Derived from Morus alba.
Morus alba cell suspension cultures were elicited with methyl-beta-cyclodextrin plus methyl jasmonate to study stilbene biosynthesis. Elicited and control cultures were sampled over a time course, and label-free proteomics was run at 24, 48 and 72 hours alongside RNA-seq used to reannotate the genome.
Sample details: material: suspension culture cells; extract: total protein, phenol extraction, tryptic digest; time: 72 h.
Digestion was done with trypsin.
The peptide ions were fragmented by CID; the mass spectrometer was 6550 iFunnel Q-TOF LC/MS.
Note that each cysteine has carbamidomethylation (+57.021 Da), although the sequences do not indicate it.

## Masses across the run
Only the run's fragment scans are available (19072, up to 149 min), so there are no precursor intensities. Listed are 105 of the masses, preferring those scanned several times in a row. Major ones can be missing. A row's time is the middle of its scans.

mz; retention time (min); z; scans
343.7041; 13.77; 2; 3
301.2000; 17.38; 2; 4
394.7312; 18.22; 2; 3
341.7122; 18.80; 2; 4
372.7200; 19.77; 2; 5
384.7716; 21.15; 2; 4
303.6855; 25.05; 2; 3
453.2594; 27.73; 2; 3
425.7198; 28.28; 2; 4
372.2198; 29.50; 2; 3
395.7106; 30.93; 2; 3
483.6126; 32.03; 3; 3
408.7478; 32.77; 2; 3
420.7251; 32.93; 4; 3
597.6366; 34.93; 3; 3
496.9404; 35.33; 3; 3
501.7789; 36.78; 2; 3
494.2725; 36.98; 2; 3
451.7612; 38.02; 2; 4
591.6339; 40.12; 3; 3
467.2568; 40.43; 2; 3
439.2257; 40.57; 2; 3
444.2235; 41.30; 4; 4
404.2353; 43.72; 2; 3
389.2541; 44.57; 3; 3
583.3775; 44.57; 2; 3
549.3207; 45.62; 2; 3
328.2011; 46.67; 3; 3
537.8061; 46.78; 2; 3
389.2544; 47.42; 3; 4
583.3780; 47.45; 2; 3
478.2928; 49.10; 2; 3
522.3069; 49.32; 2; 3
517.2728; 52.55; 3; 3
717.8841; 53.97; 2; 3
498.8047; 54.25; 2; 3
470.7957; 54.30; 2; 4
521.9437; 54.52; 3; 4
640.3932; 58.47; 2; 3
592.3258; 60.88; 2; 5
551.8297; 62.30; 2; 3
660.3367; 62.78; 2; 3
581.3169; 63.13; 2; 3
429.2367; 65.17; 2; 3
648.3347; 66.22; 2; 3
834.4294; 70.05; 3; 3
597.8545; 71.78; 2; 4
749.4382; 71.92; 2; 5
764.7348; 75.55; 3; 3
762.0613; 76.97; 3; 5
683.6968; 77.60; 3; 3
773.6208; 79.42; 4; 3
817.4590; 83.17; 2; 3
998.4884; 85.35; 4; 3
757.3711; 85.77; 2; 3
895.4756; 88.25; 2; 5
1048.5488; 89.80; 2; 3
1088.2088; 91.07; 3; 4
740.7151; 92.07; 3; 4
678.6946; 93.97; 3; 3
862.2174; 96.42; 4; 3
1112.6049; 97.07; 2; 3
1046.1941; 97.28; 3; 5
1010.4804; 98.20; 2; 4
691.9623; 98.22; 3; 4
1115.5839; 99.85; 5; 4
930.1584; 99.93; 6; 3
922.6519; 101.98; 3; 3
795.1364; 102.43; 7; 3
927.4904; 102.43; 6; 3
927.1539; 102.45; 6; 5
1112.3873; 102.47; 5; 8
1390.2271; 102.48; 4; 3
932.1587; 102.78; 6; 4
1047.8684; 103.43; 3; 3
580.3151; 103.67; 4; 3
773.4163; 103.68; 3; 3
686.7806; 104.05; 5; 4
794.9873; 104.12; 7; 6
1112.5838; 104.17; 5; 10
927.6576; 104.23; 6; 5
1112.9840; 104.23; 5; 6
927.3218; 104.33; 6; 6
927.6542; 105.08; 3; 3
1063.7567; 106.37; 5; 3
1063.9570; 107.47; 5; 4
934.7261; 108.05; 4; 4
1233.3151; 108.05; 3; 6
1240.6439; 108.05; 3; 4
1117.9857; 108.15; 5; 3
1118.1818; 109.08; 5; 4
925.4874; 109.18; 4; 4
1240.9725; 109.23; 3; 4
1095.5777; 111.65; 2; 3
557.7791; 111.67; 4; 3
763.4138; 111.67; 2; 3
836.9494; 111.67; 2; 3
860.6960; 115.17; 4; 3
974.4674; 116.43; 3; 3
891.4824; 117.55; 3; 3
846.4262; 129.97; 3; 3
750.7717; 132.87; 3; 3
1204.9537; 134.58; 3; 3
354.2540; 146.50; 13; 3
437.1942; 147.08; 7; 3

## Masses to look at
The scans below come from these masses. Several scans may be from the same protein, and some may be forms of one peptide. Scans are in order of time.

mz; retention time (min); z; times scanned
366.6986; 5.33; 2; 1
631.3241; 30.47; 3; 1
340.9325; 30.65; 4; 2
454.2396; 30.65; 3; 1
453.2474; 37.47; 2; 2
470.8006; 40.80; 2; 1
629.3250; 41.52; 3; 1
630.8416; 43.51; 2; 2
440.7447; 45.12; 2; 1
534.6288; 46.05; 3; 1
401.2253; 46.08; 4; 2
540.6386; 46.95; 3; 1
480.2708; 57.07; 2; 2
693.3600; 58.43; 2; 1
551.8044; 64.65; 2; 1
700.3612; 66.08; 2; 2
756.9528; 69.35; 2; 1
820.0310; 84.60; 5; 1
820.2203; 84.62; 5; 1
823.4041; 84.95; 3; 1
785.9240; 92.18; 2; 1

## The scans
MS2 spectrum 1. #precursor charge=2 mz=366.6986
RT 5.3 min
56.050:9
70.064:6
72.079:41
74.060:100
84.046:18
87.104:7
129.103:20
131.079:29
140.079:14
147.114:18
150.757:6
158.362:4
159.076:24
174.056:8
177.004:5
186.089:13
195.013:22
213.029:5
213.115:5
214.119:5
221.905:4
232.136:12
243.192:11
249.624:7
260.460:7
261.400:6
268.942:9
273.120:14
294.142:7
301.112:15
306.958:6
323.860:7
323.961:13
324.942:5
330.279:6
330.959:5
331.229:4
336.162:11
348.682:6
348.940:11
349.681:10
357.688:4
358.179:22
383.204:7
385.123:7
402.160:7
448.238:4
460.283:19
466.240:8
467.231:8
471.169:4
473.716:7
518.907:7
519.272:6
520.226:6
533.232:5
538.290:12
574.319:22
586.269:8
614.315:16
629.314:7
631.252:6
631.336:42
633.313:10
Ranked matches:
#1 TGNELAK (95%)
Peak assignments:
| m/z | ion |
|---|---|
| 74.060 | a1 |
| 129.103 | y1-H2O |
| 131.079 | a2 |
| 147.114 | y1 |
| 159.076 | b2 |
| 273.120 | b3 |
| 301.112 | internal GNE |
| 331.229 | y3 |
| 357.688 | p-H2O++ |
| 358.179 | p-NH3++ |
| 402.160 | b4 |
| 460.283 | y4 |
| 574.319 | y5 |
| 614.315 | y6-NH3 |
| 631.336 | y6 |

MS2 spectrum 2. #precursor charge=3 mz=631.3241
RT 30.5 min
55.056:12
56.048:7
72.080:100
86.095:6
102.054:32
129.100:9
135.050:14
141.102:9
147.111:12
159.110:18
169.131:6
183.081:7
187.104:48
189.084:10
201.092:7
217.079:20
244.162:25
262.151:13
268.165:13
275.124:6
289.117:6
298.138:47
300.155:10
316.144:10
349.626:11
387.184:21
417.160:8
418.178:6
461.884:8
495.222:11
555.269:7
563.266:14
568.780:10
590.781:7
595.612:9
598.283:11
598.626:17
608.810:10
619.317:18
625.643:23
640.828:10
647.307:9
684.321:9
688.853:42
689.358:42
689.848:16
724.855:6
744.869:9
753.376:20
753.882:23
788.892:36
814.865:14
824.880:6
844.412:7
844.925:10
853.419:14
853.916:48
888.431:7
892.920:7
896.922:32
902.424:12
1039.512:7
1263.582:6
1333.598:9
Ranked matches:
#1 VSEAQ[Deamidated]PVAAYHHVEEPK (60%)
#2 VSEAQPVAAYHHVEEPK selected as M+1 (5%)
Peak assignments (best match):
| m/z | ion |
|---|---|
| 72.080 | imm V |
| 102.054 | imm E |
| 129.100 | y1-H2O |
| 147.111 | y1 |
| 159.110 | a2 |
| 187.104 | b2 |
| 217.079 | internal SE |
| 244.162 | y2 |
| 268.165 | internal PVA |
| 275.124 | internal HH |
| 298.138 | b3-H2O |
| 316.144 | b3 |
| 387.184 | b4 |
| 417.160 | internal SEAQ[Deamidated] |
| 555.269 | y9++ |
| 568.780 | b11-H2O++ |
| 590.781 | y10++ |
| 598.283 | y16+++ |
| 625.643 | p-NH3+++ |
| 688.853 | y12++ |
| 689.358 | y12++ 13C |
| 744.869 | y13-NH3++ |
| 753.376 | y13++ |
| 753.882 | y13++ 13C |
| 788.892 | y14++ |
| 824.880 | b15++ |
| 844.412 | y15-H2O++ |
| 853.419 | y15++ |
| 888.431 | y16-NH3++ |
| 896.922 | y16++ |

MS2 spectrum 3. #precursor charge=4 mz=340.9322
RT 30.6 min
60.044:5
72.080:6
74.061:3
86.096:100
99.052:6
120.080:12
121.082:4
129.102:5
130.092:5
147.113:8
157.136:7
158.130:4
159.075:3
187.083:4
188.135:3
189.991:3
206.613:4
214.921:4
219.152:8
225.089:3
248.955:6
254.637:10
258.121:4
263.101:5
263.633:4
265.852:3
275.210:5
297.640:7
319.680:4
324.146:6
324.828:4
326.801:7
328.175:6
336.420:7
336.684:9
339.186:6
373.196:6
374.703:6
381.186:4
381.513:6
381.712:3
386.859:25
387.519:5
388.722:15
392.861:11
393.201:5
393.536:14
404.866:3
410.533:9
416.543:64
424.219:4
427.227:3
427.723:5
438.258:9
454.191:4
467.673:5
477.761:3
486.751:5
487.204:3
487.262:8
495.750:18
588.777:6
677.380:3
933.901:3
Ranked matches:
#1 LAWHSAGTFDKK (99%)
Peak assignments:
| m/z | ion |
|---|---|
| 60.044 | imm S |
| 74.061 | y1++ |
| 86.096 | imm L/I |
| 120.080 | imm F |
| 129.102 | y1-H2O |
| 147.113 | y1 |
| 157.136 | a2 |
| 159.075 | internal SA |
| 254.637 | b4++ |
| 263.101 | internal FD |
| 275.210 | y2 |
| 319.680 | y5++ |
| 324.146 | internal WH |
| 339.186 | y6-H2O++ |
| 374.703 | y7-H2O++ |
| 392.861 | y10+++ |
| 416.543 | y11+++ |
| 427.227 | y8++ |
| 486.751 | y9-H2O++ |
| 495.750 | y9++ |

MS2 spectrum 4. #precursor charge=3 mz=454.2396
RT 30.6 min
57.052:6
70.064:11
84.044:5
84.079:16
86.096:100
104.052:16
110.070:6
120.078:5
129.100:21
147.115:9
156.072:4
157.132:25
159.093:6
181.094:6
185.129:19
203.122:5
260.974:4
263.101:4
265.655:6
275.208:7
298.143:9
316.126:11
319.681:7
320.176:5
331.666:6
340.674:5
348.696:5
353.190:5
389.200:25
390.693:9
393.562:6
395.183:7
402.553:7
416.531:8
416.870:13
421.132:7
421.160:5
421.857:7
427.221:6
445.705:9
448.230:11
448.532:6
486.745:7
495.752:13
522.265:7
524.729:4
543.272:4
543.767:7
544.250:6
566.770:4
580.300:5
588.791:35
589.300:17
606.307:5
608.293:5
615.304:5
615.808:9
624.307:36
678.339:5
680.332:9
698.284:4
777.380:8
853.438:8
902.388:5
Same neutral mass as scan 3, in a different charge state and at about the same time. The peaks in common include that scan's y1, y2, y5++, y8++ and y9++.
Ranked matches:
#1 LAWHSAGTFDKK (99%)
Peak assignments:
| m/z | ion |
|---|---|
| 84.079 | imm K-NH3 |
| 86.096 | imm L/I |
| 110.070 | imm H |
| 120.078 | imm F |
| 147.115 | y1 |
| 157.132 | a2 |
| 159.093 | imm W |
| 185.129 | b2 |
| 263.101 | internal FD |
| 275.208 | y2 |
| 319.681 | y5++ |
| 395.183 | internal AWH |
| 427.221 | y8++ |
| 448.230 | p-H2O+++ |
| 486.745 | y9-H2O++ |
| 495.752 | y9++ |
| 588.791 | y10++ |
| 615.304 | y11-H2O++ |
| 615.808 | y11-NH3++ |
| 624.307 | y11++ |
| 678.339 | y6-NH3 |
| 853.438 | y8 |

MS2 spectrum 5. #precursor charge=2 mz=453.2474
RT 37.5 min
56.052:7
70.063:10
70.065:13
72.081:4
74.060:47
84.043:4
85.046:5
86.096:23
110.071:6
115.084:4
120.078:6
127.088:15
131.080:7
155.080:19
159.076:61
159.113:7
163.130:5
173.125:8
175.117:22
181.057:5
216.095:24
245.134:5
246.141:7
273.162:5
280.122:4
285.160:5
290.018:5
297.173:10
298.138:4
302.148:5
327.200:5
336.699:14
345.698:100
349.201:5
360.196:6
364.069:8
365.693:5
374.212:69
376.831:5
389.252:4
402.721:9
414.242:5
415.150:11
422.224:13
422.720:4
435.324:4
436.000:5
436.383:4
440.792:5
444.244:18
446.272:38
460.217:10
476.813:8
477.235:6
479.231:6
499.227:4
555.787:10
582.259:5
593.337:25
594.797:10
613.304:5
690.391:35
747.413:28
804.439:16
Ranked matches:
#1 TGGPFGTIR (99%)
Peak assignments:
| m/z | ion |
|---|---|
| 70.065 | imm P |
| 74.060 | a1 |
| 86.096 | imm L/I |
| 127.088 | internal GP-CO |
| 131.080 | a2 |
| 155.080 | internal GP |
| 159.076 | b2 |
| 175.117 | y1 |
| 216.095 | b3 |
| 297.173 | y5++ |
| 302.148 | internal GPF |
| 336.699 | y6-H2O++ |
| 345.698 | y6++ |
| 365.693 | y7-NH3++ |
| 374.212 | y7++ |
| 389.252 | y3 |
| 402.721 | y8++ |
| 444.244 | p-H2O++ |
| 446.272 | y4 |
| 460.217 | b5 |
| 499.227 | b6-H2O |
| 593.337 | y5 |
| 690.391 | y6 |
| 747.413 | y7 |
| 804.439 | y8 |

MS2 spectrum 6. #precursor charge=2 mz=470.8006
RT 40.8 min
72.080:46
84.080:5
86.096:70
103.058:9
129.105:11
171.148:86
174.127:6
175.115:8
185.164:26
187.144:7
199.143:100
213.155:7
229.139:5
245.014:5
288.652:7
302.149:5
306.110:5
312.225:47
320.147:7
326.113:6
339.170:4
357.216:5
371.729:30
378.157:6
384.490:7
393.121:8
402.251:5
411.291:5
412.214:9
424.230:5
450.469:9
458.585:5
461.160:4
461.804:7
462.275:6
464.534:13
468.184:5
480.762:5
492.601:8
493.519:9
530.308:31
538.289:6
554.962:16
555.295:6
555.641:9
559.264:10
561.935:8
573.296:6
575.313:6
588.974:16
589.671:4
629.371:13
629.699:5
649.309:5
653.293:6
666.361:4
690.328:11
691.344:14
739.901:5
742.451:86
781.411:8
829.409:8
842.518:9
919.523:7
Ranked matches:
#1 VVLVQNIR (95%)
Peak assignments:
| m/z | ion |
|---|---|
| 72.080 | imm V |
| 86.096 | imm L/I |
| 171.148 | a2 |
| 175.115 | y1 |
| 199.143 | b2 |
| 312.225 | b3 |
| 371.729 | y6++ |
| 402.251 | y3 |
| 411.291 | b4 |
| 461.804 | p-H2O++ |
| 530.308 | y4 |
| 629.371 | y5 |
| 742.451 | y6 |

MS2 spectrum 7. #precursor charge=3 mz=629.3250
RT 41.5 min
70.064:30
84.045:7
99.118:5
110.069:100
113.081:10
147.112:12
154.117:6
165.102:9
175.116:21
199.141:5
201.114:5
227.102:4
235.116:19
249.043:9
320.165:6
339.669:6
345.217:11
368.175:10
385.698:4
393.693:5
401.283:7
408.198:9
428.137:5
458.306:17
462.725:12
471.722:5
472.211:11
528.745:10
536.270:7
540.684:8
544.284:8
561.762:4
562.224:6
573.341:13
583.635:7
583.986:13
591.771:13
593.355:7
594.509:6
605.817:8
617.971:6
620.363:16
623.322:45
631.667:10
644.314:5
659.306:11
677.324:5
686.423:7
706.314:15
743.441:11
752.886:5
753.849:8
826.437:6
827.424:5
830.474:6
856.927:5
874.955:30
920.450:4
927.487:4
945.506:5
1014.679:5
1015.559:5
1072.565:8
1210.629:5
Ranked matches:
#1 HPEELAHGANSGLDIAVR (99%)
Peak assignments:
| m/z | ion |
|---|---|
| 70.064 | imm P |
| 84.045 | imm E-H2O |
| 110.069 | imm H |
| 175.116 | y1 |
| 227.102 | internal PE |
| 235.116 | b2 |
| 458.306 | y4 |
| 462.725 | b9-H2O++ |
| 471.722 | b9++ |
| 528.745 | b10++ |
| 573.341 | y5 |
| 583.635 | y17+++ |
| 591.771 | b12-H2O++ |
| 623.322 | p-H2O+++ |
| 659.306 | b6-H2O |
| 677.324 | b6 |
| 686.423 | y6 |
| 706.314 | b14-NH3++ |
| 743.441 | y7 |
| 752.886 | y15-H2O++ |
| 826.437 | y16++ |
| 830.474 | y8 |
| 874.955 | y17++ |
| 927.487 | y9-NH3 |
| 1015.559 | y10 |
| 1072.565 | y11 |

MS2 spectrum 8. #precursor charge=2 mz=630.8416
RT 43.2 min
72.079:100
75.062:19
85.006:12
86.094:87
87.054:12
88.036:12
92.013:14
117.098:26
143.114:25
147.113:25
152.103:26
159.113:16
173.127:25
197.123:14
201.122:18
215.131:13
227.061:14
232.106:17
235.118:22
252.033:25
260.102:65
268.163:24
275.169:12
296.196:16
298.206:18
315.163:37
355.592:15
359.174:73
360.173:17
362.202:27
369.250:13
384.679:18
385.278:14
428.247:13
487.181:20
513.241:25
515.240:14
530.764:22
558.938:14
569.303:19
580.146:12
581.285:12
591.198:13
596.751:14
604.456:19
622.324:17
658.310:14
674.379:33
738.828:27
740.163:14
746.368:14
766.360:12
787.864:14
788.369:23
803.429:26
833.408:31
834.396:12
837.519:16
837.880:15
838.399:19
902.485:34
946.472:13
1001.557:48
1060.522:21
Ranked matches:
#1 VCVVEALQSQK (90%)
Peak assignments:
| m/z | ion |
|---|---|
| 72.079 | imm V |
| 86.094 | imm L/I |
| 147.113 | y1 |
| 232.106 | a2 |
| 260.102 | b2 |
| 275.169 | y2 |
| 359.174 | b3 |
| 362.202 | y3 |
| 622.324 | p-NH3++ |
| 658.310 | b6 |
| 674.379 | y6 |
| 803.429 | y7 |
| 902.485 | y8 |
| 1001.557 | y9 |

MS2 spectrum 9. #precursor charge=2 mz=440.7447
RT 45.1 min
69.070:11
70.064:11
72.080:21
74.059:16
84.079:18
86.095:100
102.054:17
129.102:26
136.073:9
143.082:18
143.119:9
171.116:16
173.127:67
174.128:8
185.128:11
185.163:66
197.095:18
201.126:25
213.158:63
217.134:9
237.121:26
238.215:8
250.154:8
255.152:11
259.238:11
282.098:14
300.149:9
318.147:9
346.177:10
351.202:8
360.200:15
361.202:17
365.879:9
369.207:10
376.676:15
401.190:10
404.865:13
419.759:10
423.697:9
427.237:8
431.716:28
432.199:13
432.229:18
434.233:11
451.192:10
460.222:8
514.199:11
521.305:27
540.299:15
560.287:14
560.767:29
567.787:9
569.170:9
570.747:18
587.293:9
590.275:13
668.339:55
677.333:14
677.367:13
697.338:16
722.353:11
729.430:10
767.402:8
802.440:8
Ranked matches: none found

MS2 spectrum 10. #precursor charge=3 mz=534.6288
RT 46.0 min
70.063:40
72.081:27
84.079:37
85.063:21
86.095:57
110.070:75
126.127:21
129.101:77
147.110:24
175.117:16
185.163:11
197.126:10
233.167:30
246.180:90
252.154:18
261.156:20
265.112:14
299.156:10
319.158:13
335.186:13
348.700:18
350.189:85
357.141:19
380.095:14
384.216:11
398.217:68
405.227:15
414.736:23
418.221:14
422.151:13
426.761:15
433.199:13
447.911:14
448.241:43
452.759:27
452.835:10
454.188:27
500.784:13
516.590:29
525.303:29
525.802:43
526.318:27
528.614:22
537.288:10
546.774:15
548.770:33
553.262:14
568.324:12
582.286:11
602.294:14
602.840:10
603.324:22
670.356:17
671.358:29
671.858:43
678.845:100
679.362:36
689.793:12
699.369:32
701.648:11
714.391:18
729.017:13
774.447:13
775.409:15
Ranked matches:
#1 FIHLTYKPPSGDVK (99%)
Peak assignments:
| m/z | ion |
|---|---|
| 70.063 | imm P |
| 72.081 | imm V |
| 84.079 | imm K-NH3 |
| 86.095 | imm L/I |
| 110.070 | imm H |
| 129.101 | y1-H2O |
| 147.110 | y1 |
| 233.167 | a2 |
| 246.180 | y2 |
| 261.156 | b2 |
| 350.189 | y7++ |
| 357.141 | internal PSGD |
| 398.217 | b3 |
| 405.227 | y8-H2O++ |
| 418.221 | y4 |
| 447.911 | y12+++ |
| 454.188 | internal PPSGD |
| 500.784 | b8++ |
| 528.614 | p-H2O+++ |
| 537.288 | y10-H2O++ |
| 553.262 | internal PPSGDV |
| 602.840 | y11++ |
| 671.358 | y12++ |
| 671.858 | y12++ 13C |
| 678.845 | b12++ |
| 699.369 | y7 |
| 775.409 | b6 |

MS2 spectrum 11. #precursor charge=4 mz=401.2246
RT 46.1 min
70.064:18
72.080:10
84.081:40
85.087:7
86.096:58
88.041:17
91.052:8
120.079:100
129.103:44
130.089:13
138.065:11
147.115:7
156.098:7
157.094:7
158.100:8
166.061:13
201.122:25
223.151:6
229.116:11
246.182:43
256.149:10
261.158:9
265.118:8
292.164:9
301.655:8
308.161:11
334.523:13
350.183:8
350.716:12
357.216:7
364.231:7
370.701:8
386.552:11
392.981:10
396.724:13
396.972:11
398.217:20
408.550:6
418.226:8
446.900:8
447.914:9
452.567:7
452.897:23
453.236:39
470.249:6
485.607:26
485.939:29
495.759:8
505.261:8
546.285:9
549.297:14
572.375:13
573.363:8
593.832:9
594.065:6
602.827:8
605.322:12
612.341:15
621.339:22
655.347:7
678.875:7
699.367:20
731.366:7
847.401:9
The same neutral mass as scan 10, in a different charge state and at about the same time. The peaks in common include that scan's b3, y1, y2, y4, y7, y7++, y11++ and y12+++.
Ranked matches:
#1 FIHLTYKPPSGDVK (99%)
Peak assignments:
| m/z | ion |
|---|---|
| 70.064 | imm P |
| 72.080 | imm V |
| 84.081 | imm K-NH3 |
| 86.096 | imm L/I |
| 120.079 | imm F |
| 129.103 | y1-H2O |
| 130.089 | y1-NH3 |
| 147.115 | y1 |
| 246.182 | y2 |
| 256.149 | b4++ |
| 261.158 | b2 |
| 265.118 | internal TY |
| 292.164 | internal YK |
| 301.655 | y6++ |
| 350.183 | y7++ |
| 364.231 | internal IHL |
| 396.724 | p-H2O++++ |
| 396.972 | p-NH3++++ |
| 398.217 | b3 |
| 418.226 | y4 |
| 447.914 | y12+++ |
| 452.897 | b12+++ |
| 485.607 | y13+++ |
| 485.939 | y13+++ 13C |
| 495.759 | y9++ |
| 505.261 | y5 |
| 546.285 | y10++ |
| 593.832 | y11-H2O++ |
| 602.827 | y11++ |
| 612.341 | b5 |
| 621.339 | b11++ |
| 699.367 | y7 |

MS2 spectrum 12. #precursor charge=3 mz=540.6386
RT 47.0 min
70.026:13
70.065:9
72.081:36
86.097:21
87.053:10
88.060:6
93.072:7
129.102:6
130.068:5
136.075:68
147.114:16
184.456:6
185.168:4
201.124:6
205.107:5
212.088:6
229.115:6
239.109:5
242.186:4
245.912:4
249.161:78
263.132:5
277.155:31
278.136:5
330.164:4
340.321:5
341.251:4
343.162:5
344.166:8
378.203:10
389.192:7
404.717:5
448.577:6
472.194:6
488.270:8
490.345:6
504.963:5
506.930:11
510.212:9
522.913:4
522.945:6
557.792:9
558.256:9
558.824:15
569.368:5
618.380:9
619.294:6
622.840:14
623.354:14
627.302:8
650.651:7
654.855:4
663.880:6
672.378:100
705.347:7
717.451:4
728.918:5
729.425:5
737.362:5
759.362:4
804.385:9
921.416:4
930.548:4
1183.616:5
Ranked matches:
#1 YIVENANVVETIKK (99%)
Peak assignments:
| m/z | ion |
|---|---|
| 72.081 | imm V |
| 86.097 | imm L/I |
| 129.102 | y1-H2O |
| 136.075 | imm Y |
| 147.114 | y1 |
| 242.186 | internal IK |
| 249.161 | a2 |
| 277.155 | b2 |
| 330.164 | internal VET |
| 343.162 | internal VEN |
| 618.380 | y5 |
| 622.840 | y11++ |
| 663.880 | y12-NH3++ |
| 672.378 | y12++ |
| 717.451 | y6 |
| 728.918 | y13++ |
| 729.425 | y13++ 13C |
| 804.385 | b7 |
| 930.548 | y8 |

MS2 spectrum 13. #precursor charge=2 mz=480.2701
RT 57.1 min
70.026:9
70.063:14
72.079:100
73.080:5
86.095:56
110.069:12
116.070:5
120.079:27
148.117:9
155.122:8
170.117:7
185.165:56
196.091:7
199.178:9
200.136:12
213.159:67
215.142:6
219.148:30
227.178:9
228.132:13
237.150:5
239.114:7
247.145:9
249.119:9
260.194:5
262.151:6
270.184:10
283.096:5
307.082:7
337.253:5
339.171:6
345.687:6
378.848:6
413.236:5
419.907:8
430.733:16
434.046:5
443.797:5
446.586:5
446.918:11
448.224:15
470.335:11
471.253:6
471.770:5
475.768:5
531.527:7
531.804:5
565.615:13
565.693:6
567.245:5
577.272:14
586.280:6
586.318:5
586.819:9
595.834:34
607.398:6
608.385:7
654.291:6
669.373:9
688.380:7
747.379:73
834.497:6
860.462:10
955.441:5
Ranked matches:
#1 VLGLEWSR (99%)
Peak assignments:
| m/z | ion |
|---|---|
| 72.079 | imm V |
| 86.095 | imm L/I |
| 185.165 | a2 |
| 213.159 | b2 |
| 262.151 | y2 |
| 270.184 | b3 |
| 345.687 | y5++ |
| 413.236 | internal LGLE |
| 430.733 | y7++ |
| 448.224 | y3 |
| 577.272 | y4 |
| 747.379 | y6 |
| 860.462 | y7 |

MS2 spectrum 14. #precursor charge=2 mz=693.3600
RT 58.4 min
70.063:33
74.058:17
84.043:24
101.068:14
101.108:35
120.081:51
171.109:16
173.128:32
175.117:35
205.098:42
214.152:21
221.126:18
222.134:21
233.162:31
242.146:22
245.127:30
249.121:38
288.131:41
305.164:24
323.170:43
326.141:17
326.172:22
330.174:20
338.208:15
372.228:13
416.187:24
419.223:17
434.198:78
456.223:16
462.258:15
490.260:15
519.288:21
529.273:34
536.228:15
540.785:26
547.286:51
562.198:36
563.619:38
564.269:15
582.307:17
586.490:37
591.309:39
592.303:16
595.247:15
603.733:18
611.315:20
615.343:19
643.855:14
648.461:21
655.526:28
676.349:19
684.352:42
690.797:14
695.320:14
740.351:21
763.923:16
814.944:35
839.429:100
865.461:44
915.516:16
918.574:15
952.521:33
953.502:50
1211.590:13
Ranked matches:
#1 FGTQIFTETVSR (99%)
Peak assignments:
| m/z | ion |
|---|---|
| 84.043 | imm E-H2O |
| 120.081 | imm F |
| 175.117 | y1 |
| 205.098 | b2 |
| 221.126 | internal FT-CO |
| 245.127 | y2-NH3 |
| 249.121 | internal FT |
| 288.131 | b3-H2O |
| 416.187 | b4-H2O |
| 434.198 | b4 |
| 462.258 | y4 |
| 519.288 | a5 |
| 529.273 | b5-H2O |
| 540.785 | y9++ |
| 547.286 | b5 |
| 582.307 | y10-H2O++ |
| 591.309 | y5 |
| 611.315 | y11-NH3++ |
| 676.349 | b6-H2O |
| 684.352 | p-H2O++ |
| 839.429 | y7 |
| 952.521 | y8 |
| 1211.590 | b11 |

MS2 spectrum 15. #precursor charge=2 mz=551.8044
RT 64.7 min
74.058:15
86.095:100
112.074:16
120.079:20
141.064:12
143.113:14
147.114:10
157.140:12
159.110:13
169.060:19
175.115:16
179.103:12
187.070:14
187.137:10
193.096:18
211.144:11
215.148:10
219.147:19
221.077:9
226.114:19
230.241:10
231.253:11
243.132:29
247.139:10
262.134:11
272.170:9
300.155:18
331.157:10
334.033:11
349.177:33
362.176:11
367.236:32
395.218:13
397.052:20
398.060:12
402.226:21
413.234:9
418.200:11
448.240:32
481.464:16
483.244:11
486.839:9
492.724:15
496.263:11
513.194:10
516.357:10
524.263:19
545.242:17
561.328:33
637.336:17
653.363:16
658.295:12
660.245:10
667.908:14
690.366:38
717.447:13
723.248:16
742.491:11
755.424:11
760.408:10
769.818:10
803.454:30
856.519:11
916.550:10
Ranked matches:
#1 EGLLQ[Deamidated]LVSDK (99%)
Peak assignments:
| m/z | ion |
|---|---|
| 86.095 | imm L/I |
| 147.114 | y1 |
| 169.060 | b2-H2O |
| 187.070 | b2 |
| 300.155 | b3 |
| 331.157 | y3-H2O |
| 349.177 | y3 |
| 402.226 | y7++ |
| 413.234 | b4 |
| 448.240 | y4 |
| 524.263 | b5-H2O |
| 561.328 | y5 |
| 690.366 | y6 |
| 803.454 | y7 |
| 916.550 | y8 |

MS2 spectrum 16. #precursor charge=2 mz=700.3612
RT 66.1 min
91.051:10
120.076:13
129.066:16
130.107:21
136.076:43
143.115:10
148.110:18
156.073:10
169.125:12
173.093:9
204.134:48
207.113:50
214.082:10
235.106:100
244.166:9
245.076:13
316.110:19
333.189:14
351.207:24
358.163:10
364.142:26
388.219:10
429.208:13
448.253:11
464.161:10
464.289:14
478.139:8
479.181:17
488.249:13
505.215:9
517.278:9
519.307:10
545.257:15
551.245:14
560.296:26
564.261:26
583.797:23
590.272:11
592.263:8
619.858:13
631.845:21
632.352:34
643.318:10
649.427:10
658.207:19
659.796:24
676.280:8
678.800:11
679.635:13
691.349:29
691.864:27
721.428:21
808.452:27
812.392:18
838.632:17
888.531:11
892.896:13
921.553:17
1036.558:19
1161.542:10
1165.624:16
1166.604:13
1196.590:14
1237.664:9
Ranked matches:
#1 YAEDLSSGILFGK (99%)
Peak assignments:
| m/z | ion |
|---|---|
| 136.076 | imm Y |
| 204.134 | y2 |
| 207.113 | a2 |
| 235.106 | b2 |
| 351.207 | y3 |
| 358.163 | internal EDL |
| 464.289 | y4 |
| 479.181 | b4 |
| 592.263 | b5 |
| 691.349 | p-H2O++ |
| 721.428 | y7 |
| 808.452 | y8 |
| 921.553 | y9 |
| 1036.558 | y10 |
| 1165.624 | y11 |
| 1196.590 | b11 |

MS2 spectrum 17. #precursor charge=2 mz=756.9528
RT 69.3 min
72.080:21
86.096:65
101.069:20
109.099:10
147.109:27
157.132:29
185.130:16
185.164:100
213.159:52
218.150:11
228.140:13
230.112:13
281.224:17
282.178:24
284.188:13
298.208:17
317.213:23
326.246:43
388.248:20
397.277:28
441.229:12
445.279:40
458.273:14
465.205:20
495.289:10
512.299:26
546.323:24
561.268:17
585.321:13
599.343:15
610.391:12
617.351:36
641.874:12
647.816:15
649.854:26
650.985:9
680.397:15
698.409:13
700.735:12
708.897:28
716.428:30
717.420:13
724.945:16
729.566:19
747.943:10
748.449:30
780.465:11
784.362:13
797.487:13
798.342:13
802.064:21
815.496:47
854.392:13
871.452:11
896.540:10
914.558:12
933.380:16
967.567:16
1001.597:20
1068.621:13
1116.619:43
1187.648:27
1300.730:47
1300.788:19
Ranked matches:
#1 LVLADSVVVATGAVAK (99%)
Peak assignments:
| m/z | ion |
|---|---|
| 72.080 | imm V |
| 86.096 | imm L/I |
| 147.109 | y1 |
| 185.164 | a2 |
| 213.159 | b2 |
| 218.150 | y2 |
| 230.112 | internal ATG |
| 317.213 | y3 |
| 326.246 | b3 |
| 388.248 | y4 |
| 397.277 | b4 |
| 445.279 | y5 |
| 512.299 | b5 |
| 546.323 | y6 |
| 585.321 | y13-H2O++ |
| 599.343 | b6 |
| 617.351 | y7 |
| 641.874 | y14-H2O++ |
| 680.397 | b7-H2O |
| 698.409 | b7 |
| 716.428 | y8 |
| 747.943 | p-H2O++ |
| 748.449 | p-NH3++ |
| 797.487 | b8 |
| 815.496 | y9 |
| 896.540 | b9 |
| 914.558 | y10 |
| 967.567 | b10 |
| 1001.597 | y11 |
| 1068.621 | b11 |
| 1116.619 | y12 |
| 1187.648 | y13 |
| 1300.730 | y14 |

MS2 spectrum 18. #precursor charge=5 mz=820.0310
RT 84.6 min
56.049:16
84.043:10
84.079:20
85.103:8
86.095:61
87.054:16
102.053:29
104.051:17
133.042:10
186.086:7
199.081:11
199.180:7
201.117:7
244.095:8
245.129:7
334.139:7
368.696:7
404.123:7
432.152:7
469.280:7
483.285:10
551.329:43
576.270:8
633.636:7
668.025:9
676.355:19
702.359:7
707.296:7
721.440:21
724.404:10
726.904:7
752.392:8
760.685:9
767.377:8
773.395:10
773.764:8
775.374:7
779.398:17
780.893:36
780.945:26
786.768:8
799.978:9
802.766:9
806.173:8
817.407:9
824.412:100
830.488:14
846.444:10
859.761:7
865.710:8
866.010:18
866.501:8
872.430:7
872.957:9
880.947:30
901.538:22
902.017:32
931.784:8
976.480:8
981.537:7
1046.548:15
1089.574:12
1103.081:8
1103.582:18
Ranked matches:
#1 AIGQIKPAGVEVHFIVAACENMISGTGMRPGDIVTASNGK (90%)
Peak assignments:
| m/z | ion |
|---|---|
| 84.043 | imm E-H2O |
| 86.095 | imm L/I |
| 104.051 | imm M |
| 133.042 | imm C(cam) |
| 186.086 | internal GQ |
| 404.123 | internal CEN |
| 432.152 | internal AACE |
| 483.285 | b5 |
| 676.355 | y7 |
| 724.404 | b14++ |
| 752.392 | y15++ |
| 779.398 | b22+++ |
| 780.893 | y16++ |
| 780.945 | b15++ |
| 824.412 | y17++ |
| 830.488 | b16++ |
| 866.010 | b17++ |
| 872.430 | y18-NH3++ |
| 880.947 | y18++ |
| 981.537 | b19++ |
| 1103.081 | b21++ |
| 1103.582 | b21++ 13C |

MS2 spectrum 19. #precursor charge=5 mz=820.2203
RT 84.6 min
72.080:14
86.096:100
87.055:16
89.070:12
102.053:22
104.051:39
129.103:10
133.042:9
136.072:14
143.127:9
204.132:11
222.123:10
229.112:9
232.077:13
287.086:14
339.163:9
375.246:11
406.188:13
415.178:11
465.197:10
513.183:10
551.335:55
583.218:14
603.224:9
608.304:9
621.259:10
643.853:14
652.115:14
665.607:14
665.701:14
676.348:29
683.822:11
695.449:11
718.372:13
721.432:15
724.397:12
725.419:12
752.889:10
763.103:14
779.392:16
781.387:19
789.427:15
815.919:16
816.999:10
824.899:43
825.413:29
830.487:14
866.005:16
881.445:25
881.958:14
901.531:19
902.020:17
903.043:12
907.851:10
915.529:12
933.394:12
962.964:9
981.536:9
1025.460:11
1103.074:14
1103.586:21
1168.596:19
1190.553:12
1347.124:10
Against scan 18, this peptide measures about 0.95 Da heavier. Recurring here: that scan's b14++, b16++, b17++, b19++, b21++ and b22+++. Shifted by that mass, divided by the ion's charge: that scan's y17++ to 824.899.
Ranked matches:
#1 AIGQIKPAGVEVHFIVAACENMISGTGMRPGDIVTASN[Deamidated]GK (80%)
Peak assignments:
| m/z | ion |
|---|---|
| 72.080 | imm V |
| 86.096 | imm L/I |
| 87.055 | imm N |
| 104.051 | imm M |
| 129.103 | y1-H2O |
| 133.042 | imm C(cam) |
| 204.132 | y2 |
| 406.188 | y4 |
| 724.397 | b14++ |
| 752.889 | y15++ |
| 779.392 | b22+++ |
| 781.387 | y16++ |
| 824.899 | y17++ |
| 830.487 | b16++ |
| 866.005 | b17++ |
| 881.445 | y18++ |
| 901.531 | b18++ |
| 981.536 | b19++ |
| 1103.074 | b21++ |
| 1168.596 | b22++ |

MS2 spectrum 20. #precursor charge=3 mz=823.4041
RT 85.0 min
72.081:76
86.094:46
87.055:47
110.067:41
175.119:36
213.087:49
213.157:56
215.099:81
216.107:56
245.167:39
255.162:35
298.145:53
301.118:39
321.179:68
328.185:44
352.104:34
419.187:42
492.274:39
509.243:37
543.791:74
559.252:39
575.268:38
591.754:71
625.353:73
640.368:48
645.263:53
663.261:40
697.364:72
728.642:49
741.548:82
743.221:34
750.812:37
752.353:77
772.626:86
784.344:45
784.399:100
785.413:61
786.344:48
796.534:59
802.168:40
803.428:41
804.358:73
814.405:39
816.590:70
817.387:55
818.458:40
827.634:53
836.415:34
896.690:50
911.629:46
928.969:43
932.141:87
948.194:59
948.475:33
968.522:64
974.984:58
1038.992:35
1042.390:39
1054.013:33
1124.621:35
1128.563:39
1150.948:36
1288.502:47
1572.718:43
Ranked matches:
#1 DVFGTMGLSDQDIVALSGGHTLGR plus a sodium ion in place of a proton (+21.982 Da), site not determined (40%)
Peak assignments:
| m/z | ion |
|---|---|
| 72.081 | imm V |
| 86.094 | imm L/I |
| 175.119 | y1 |
| 215.099 | b2 |
| 328.185 | internal DIV |
| 419.187 | b4 |
| 697.364 | y7 |
| 784.399 | y8 |
| 817.387 | p-H2O+++ |
| 968.522 | y10 |
| 974.984 | y19++ |
| 1054.013 | y21++ |
| 1288.502 | b12 |

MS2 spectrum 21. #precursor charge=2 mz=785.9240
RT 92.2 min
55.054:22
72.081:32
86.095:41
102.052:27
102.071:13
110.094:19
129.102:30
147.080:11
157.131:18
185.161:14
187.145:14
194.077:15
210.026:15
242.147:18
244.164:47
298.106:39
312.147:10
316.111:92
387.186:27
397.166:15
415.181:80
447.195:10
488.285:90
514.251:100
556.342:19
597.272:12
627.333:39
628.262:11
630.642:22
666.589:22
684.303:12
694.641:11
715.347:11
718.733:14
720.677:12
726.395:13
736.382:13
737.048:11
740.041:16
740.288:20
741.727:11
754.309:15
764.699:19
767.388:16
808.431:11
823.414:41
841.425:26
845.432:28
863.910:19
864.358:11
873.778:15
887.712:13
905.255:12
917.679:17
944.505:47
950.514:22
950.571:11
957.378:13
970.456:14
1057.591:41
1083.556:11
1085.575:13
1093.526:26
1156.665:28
Ranked matches:
#1 [Acetyl]-GSEVVIVDEIPFPK (99%)
Peak assignments:
| m/z | ion |
|---|---|
| 72.081 | imm V |
| 86.095 | imm L/I |
| 129.102 | y1-H2O |
| 244.164 | y2 |
| 298.106 | b3-H2O |
| 316.111 | b3 |
| 387.186 | a4 |
| 397.166 | b4-H2O |
| 415.181 | b4 |
| 488.285 | y4 |
| 514.251 | b5 |
| 627.333 | b6 |
| 726.395 | b7 |
| 823.414 | b8-H2O |
| 841.425 | b8 |
| 845.432 | y7 |
| 944.505 | y8 |
| 970.456 | b9 |
| 1057.591 | y9 |
| 1083.556 | b10 |
| 1156.665 | y10 |

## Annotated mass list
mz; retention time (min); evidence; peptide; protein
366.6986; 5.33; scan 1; TGNELAK; CHI3
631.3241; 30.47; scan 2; VSEAQ[Deamidated]PVAAYHHVEEPK (uncertain); Dehydrin ERD10 (W9RF95), if the peptide is right
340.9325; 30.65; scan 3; LAWHSAGTFDKK; APX
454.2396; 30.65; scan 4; LAWHSAGTFDKK; APX
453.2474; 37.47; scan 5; TGGPFGTIR; APX
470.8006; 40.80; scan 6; VVLVQNIR; EF-hand domain-containing protein (W9S6W9)
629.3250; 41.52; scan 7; HPEELAHGANSGLDIAVR; APX
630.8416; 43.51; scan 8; VCVVEALQSQK; 14-3-3 protein 4 (W9RXJ7)
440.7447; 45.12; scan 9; unassigned; -
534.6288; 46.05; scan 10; FIHLTYKPPSGDVK; Leucine aminopeptidase 3 (W9RX96)
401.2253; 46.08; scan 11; FIHLTYKPPSGDVK; Leucine aminopeptidase 3 (W9RX96)
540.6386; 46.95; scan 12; YIVENANVVETIKK; CHI3
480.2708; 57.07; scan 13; VLGLEWSR; Outer envelope pore protein 24 (W9SHG8)
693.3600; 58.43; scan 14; FGTQIFTETVSR; Thioredoxin reductase 2 (W9RKP0)
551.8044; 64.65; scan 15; EGLLQ[Deamidated]LVSDK; APX
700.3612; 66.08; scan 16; YAEDLSSGILFGK; Leucine aminopeptidase 3 (W9RX96)
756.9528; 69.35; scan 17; LVLADSVVVATGAVAK; Thioredoxin reductase 2 (W9RKP0)
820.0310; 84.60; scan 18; AIGQIKPAGVEVHFIVAACENMISGTGMRPGDIVTASNGK; Leucine aminopeptidase 3 (W9RX96)
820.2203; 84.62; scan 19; AIGQIKPAGVEVHFIVAACENMISGTGMRPGDIVTASN[Deamidated]GK (uncertain); Leucine aminopeptidase 3 (W9RX96), if the peptide is right
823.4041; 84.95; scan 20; DVFGTMGLSDQDIVALSGGHTLGR with a sodium ion in place of a proton (+21.982 Da); the site is not settled (only a guess); APX, if the peptide is right
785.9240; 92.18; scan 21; [Acetyl]-GSEVVIVDEIPFPK; CHI3

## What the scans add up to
- Scans 1, 12 and 21: 3 peptides of Chalcone-flavonone isomerase family protein (CHI3, A0A0M4KLL4, Morus alba). These scans cover residues 2-15, 64-70 and 169-182 of its 208 residues.
- Scans 3, 4, 5, 7 and 15: 4 peptides of L-ascorbate peroxidase (APX, A0A2P1EDR3, Morus alba). These scans cover residues 39-50, 53-79 and 199-208 of its 249 residues. Scan 20 may belong here too.
- Scans 10, 11, 16 and 18: 3 peptides of Leucine aminopeptidase 3 (L484_002874, W9RX96, Morus notabilis). These scans cover residues 254-266, 327-340 and 386-425 of its 579 residues. Scan 19 may belong here too.
- Scans 14 and 17: 2 peptides of Thioredoxin reductase 2 (L484_007054, W9RKP0, Morus notabilis). These scans cover residues 130-141 and 159-174 of its 372 residues.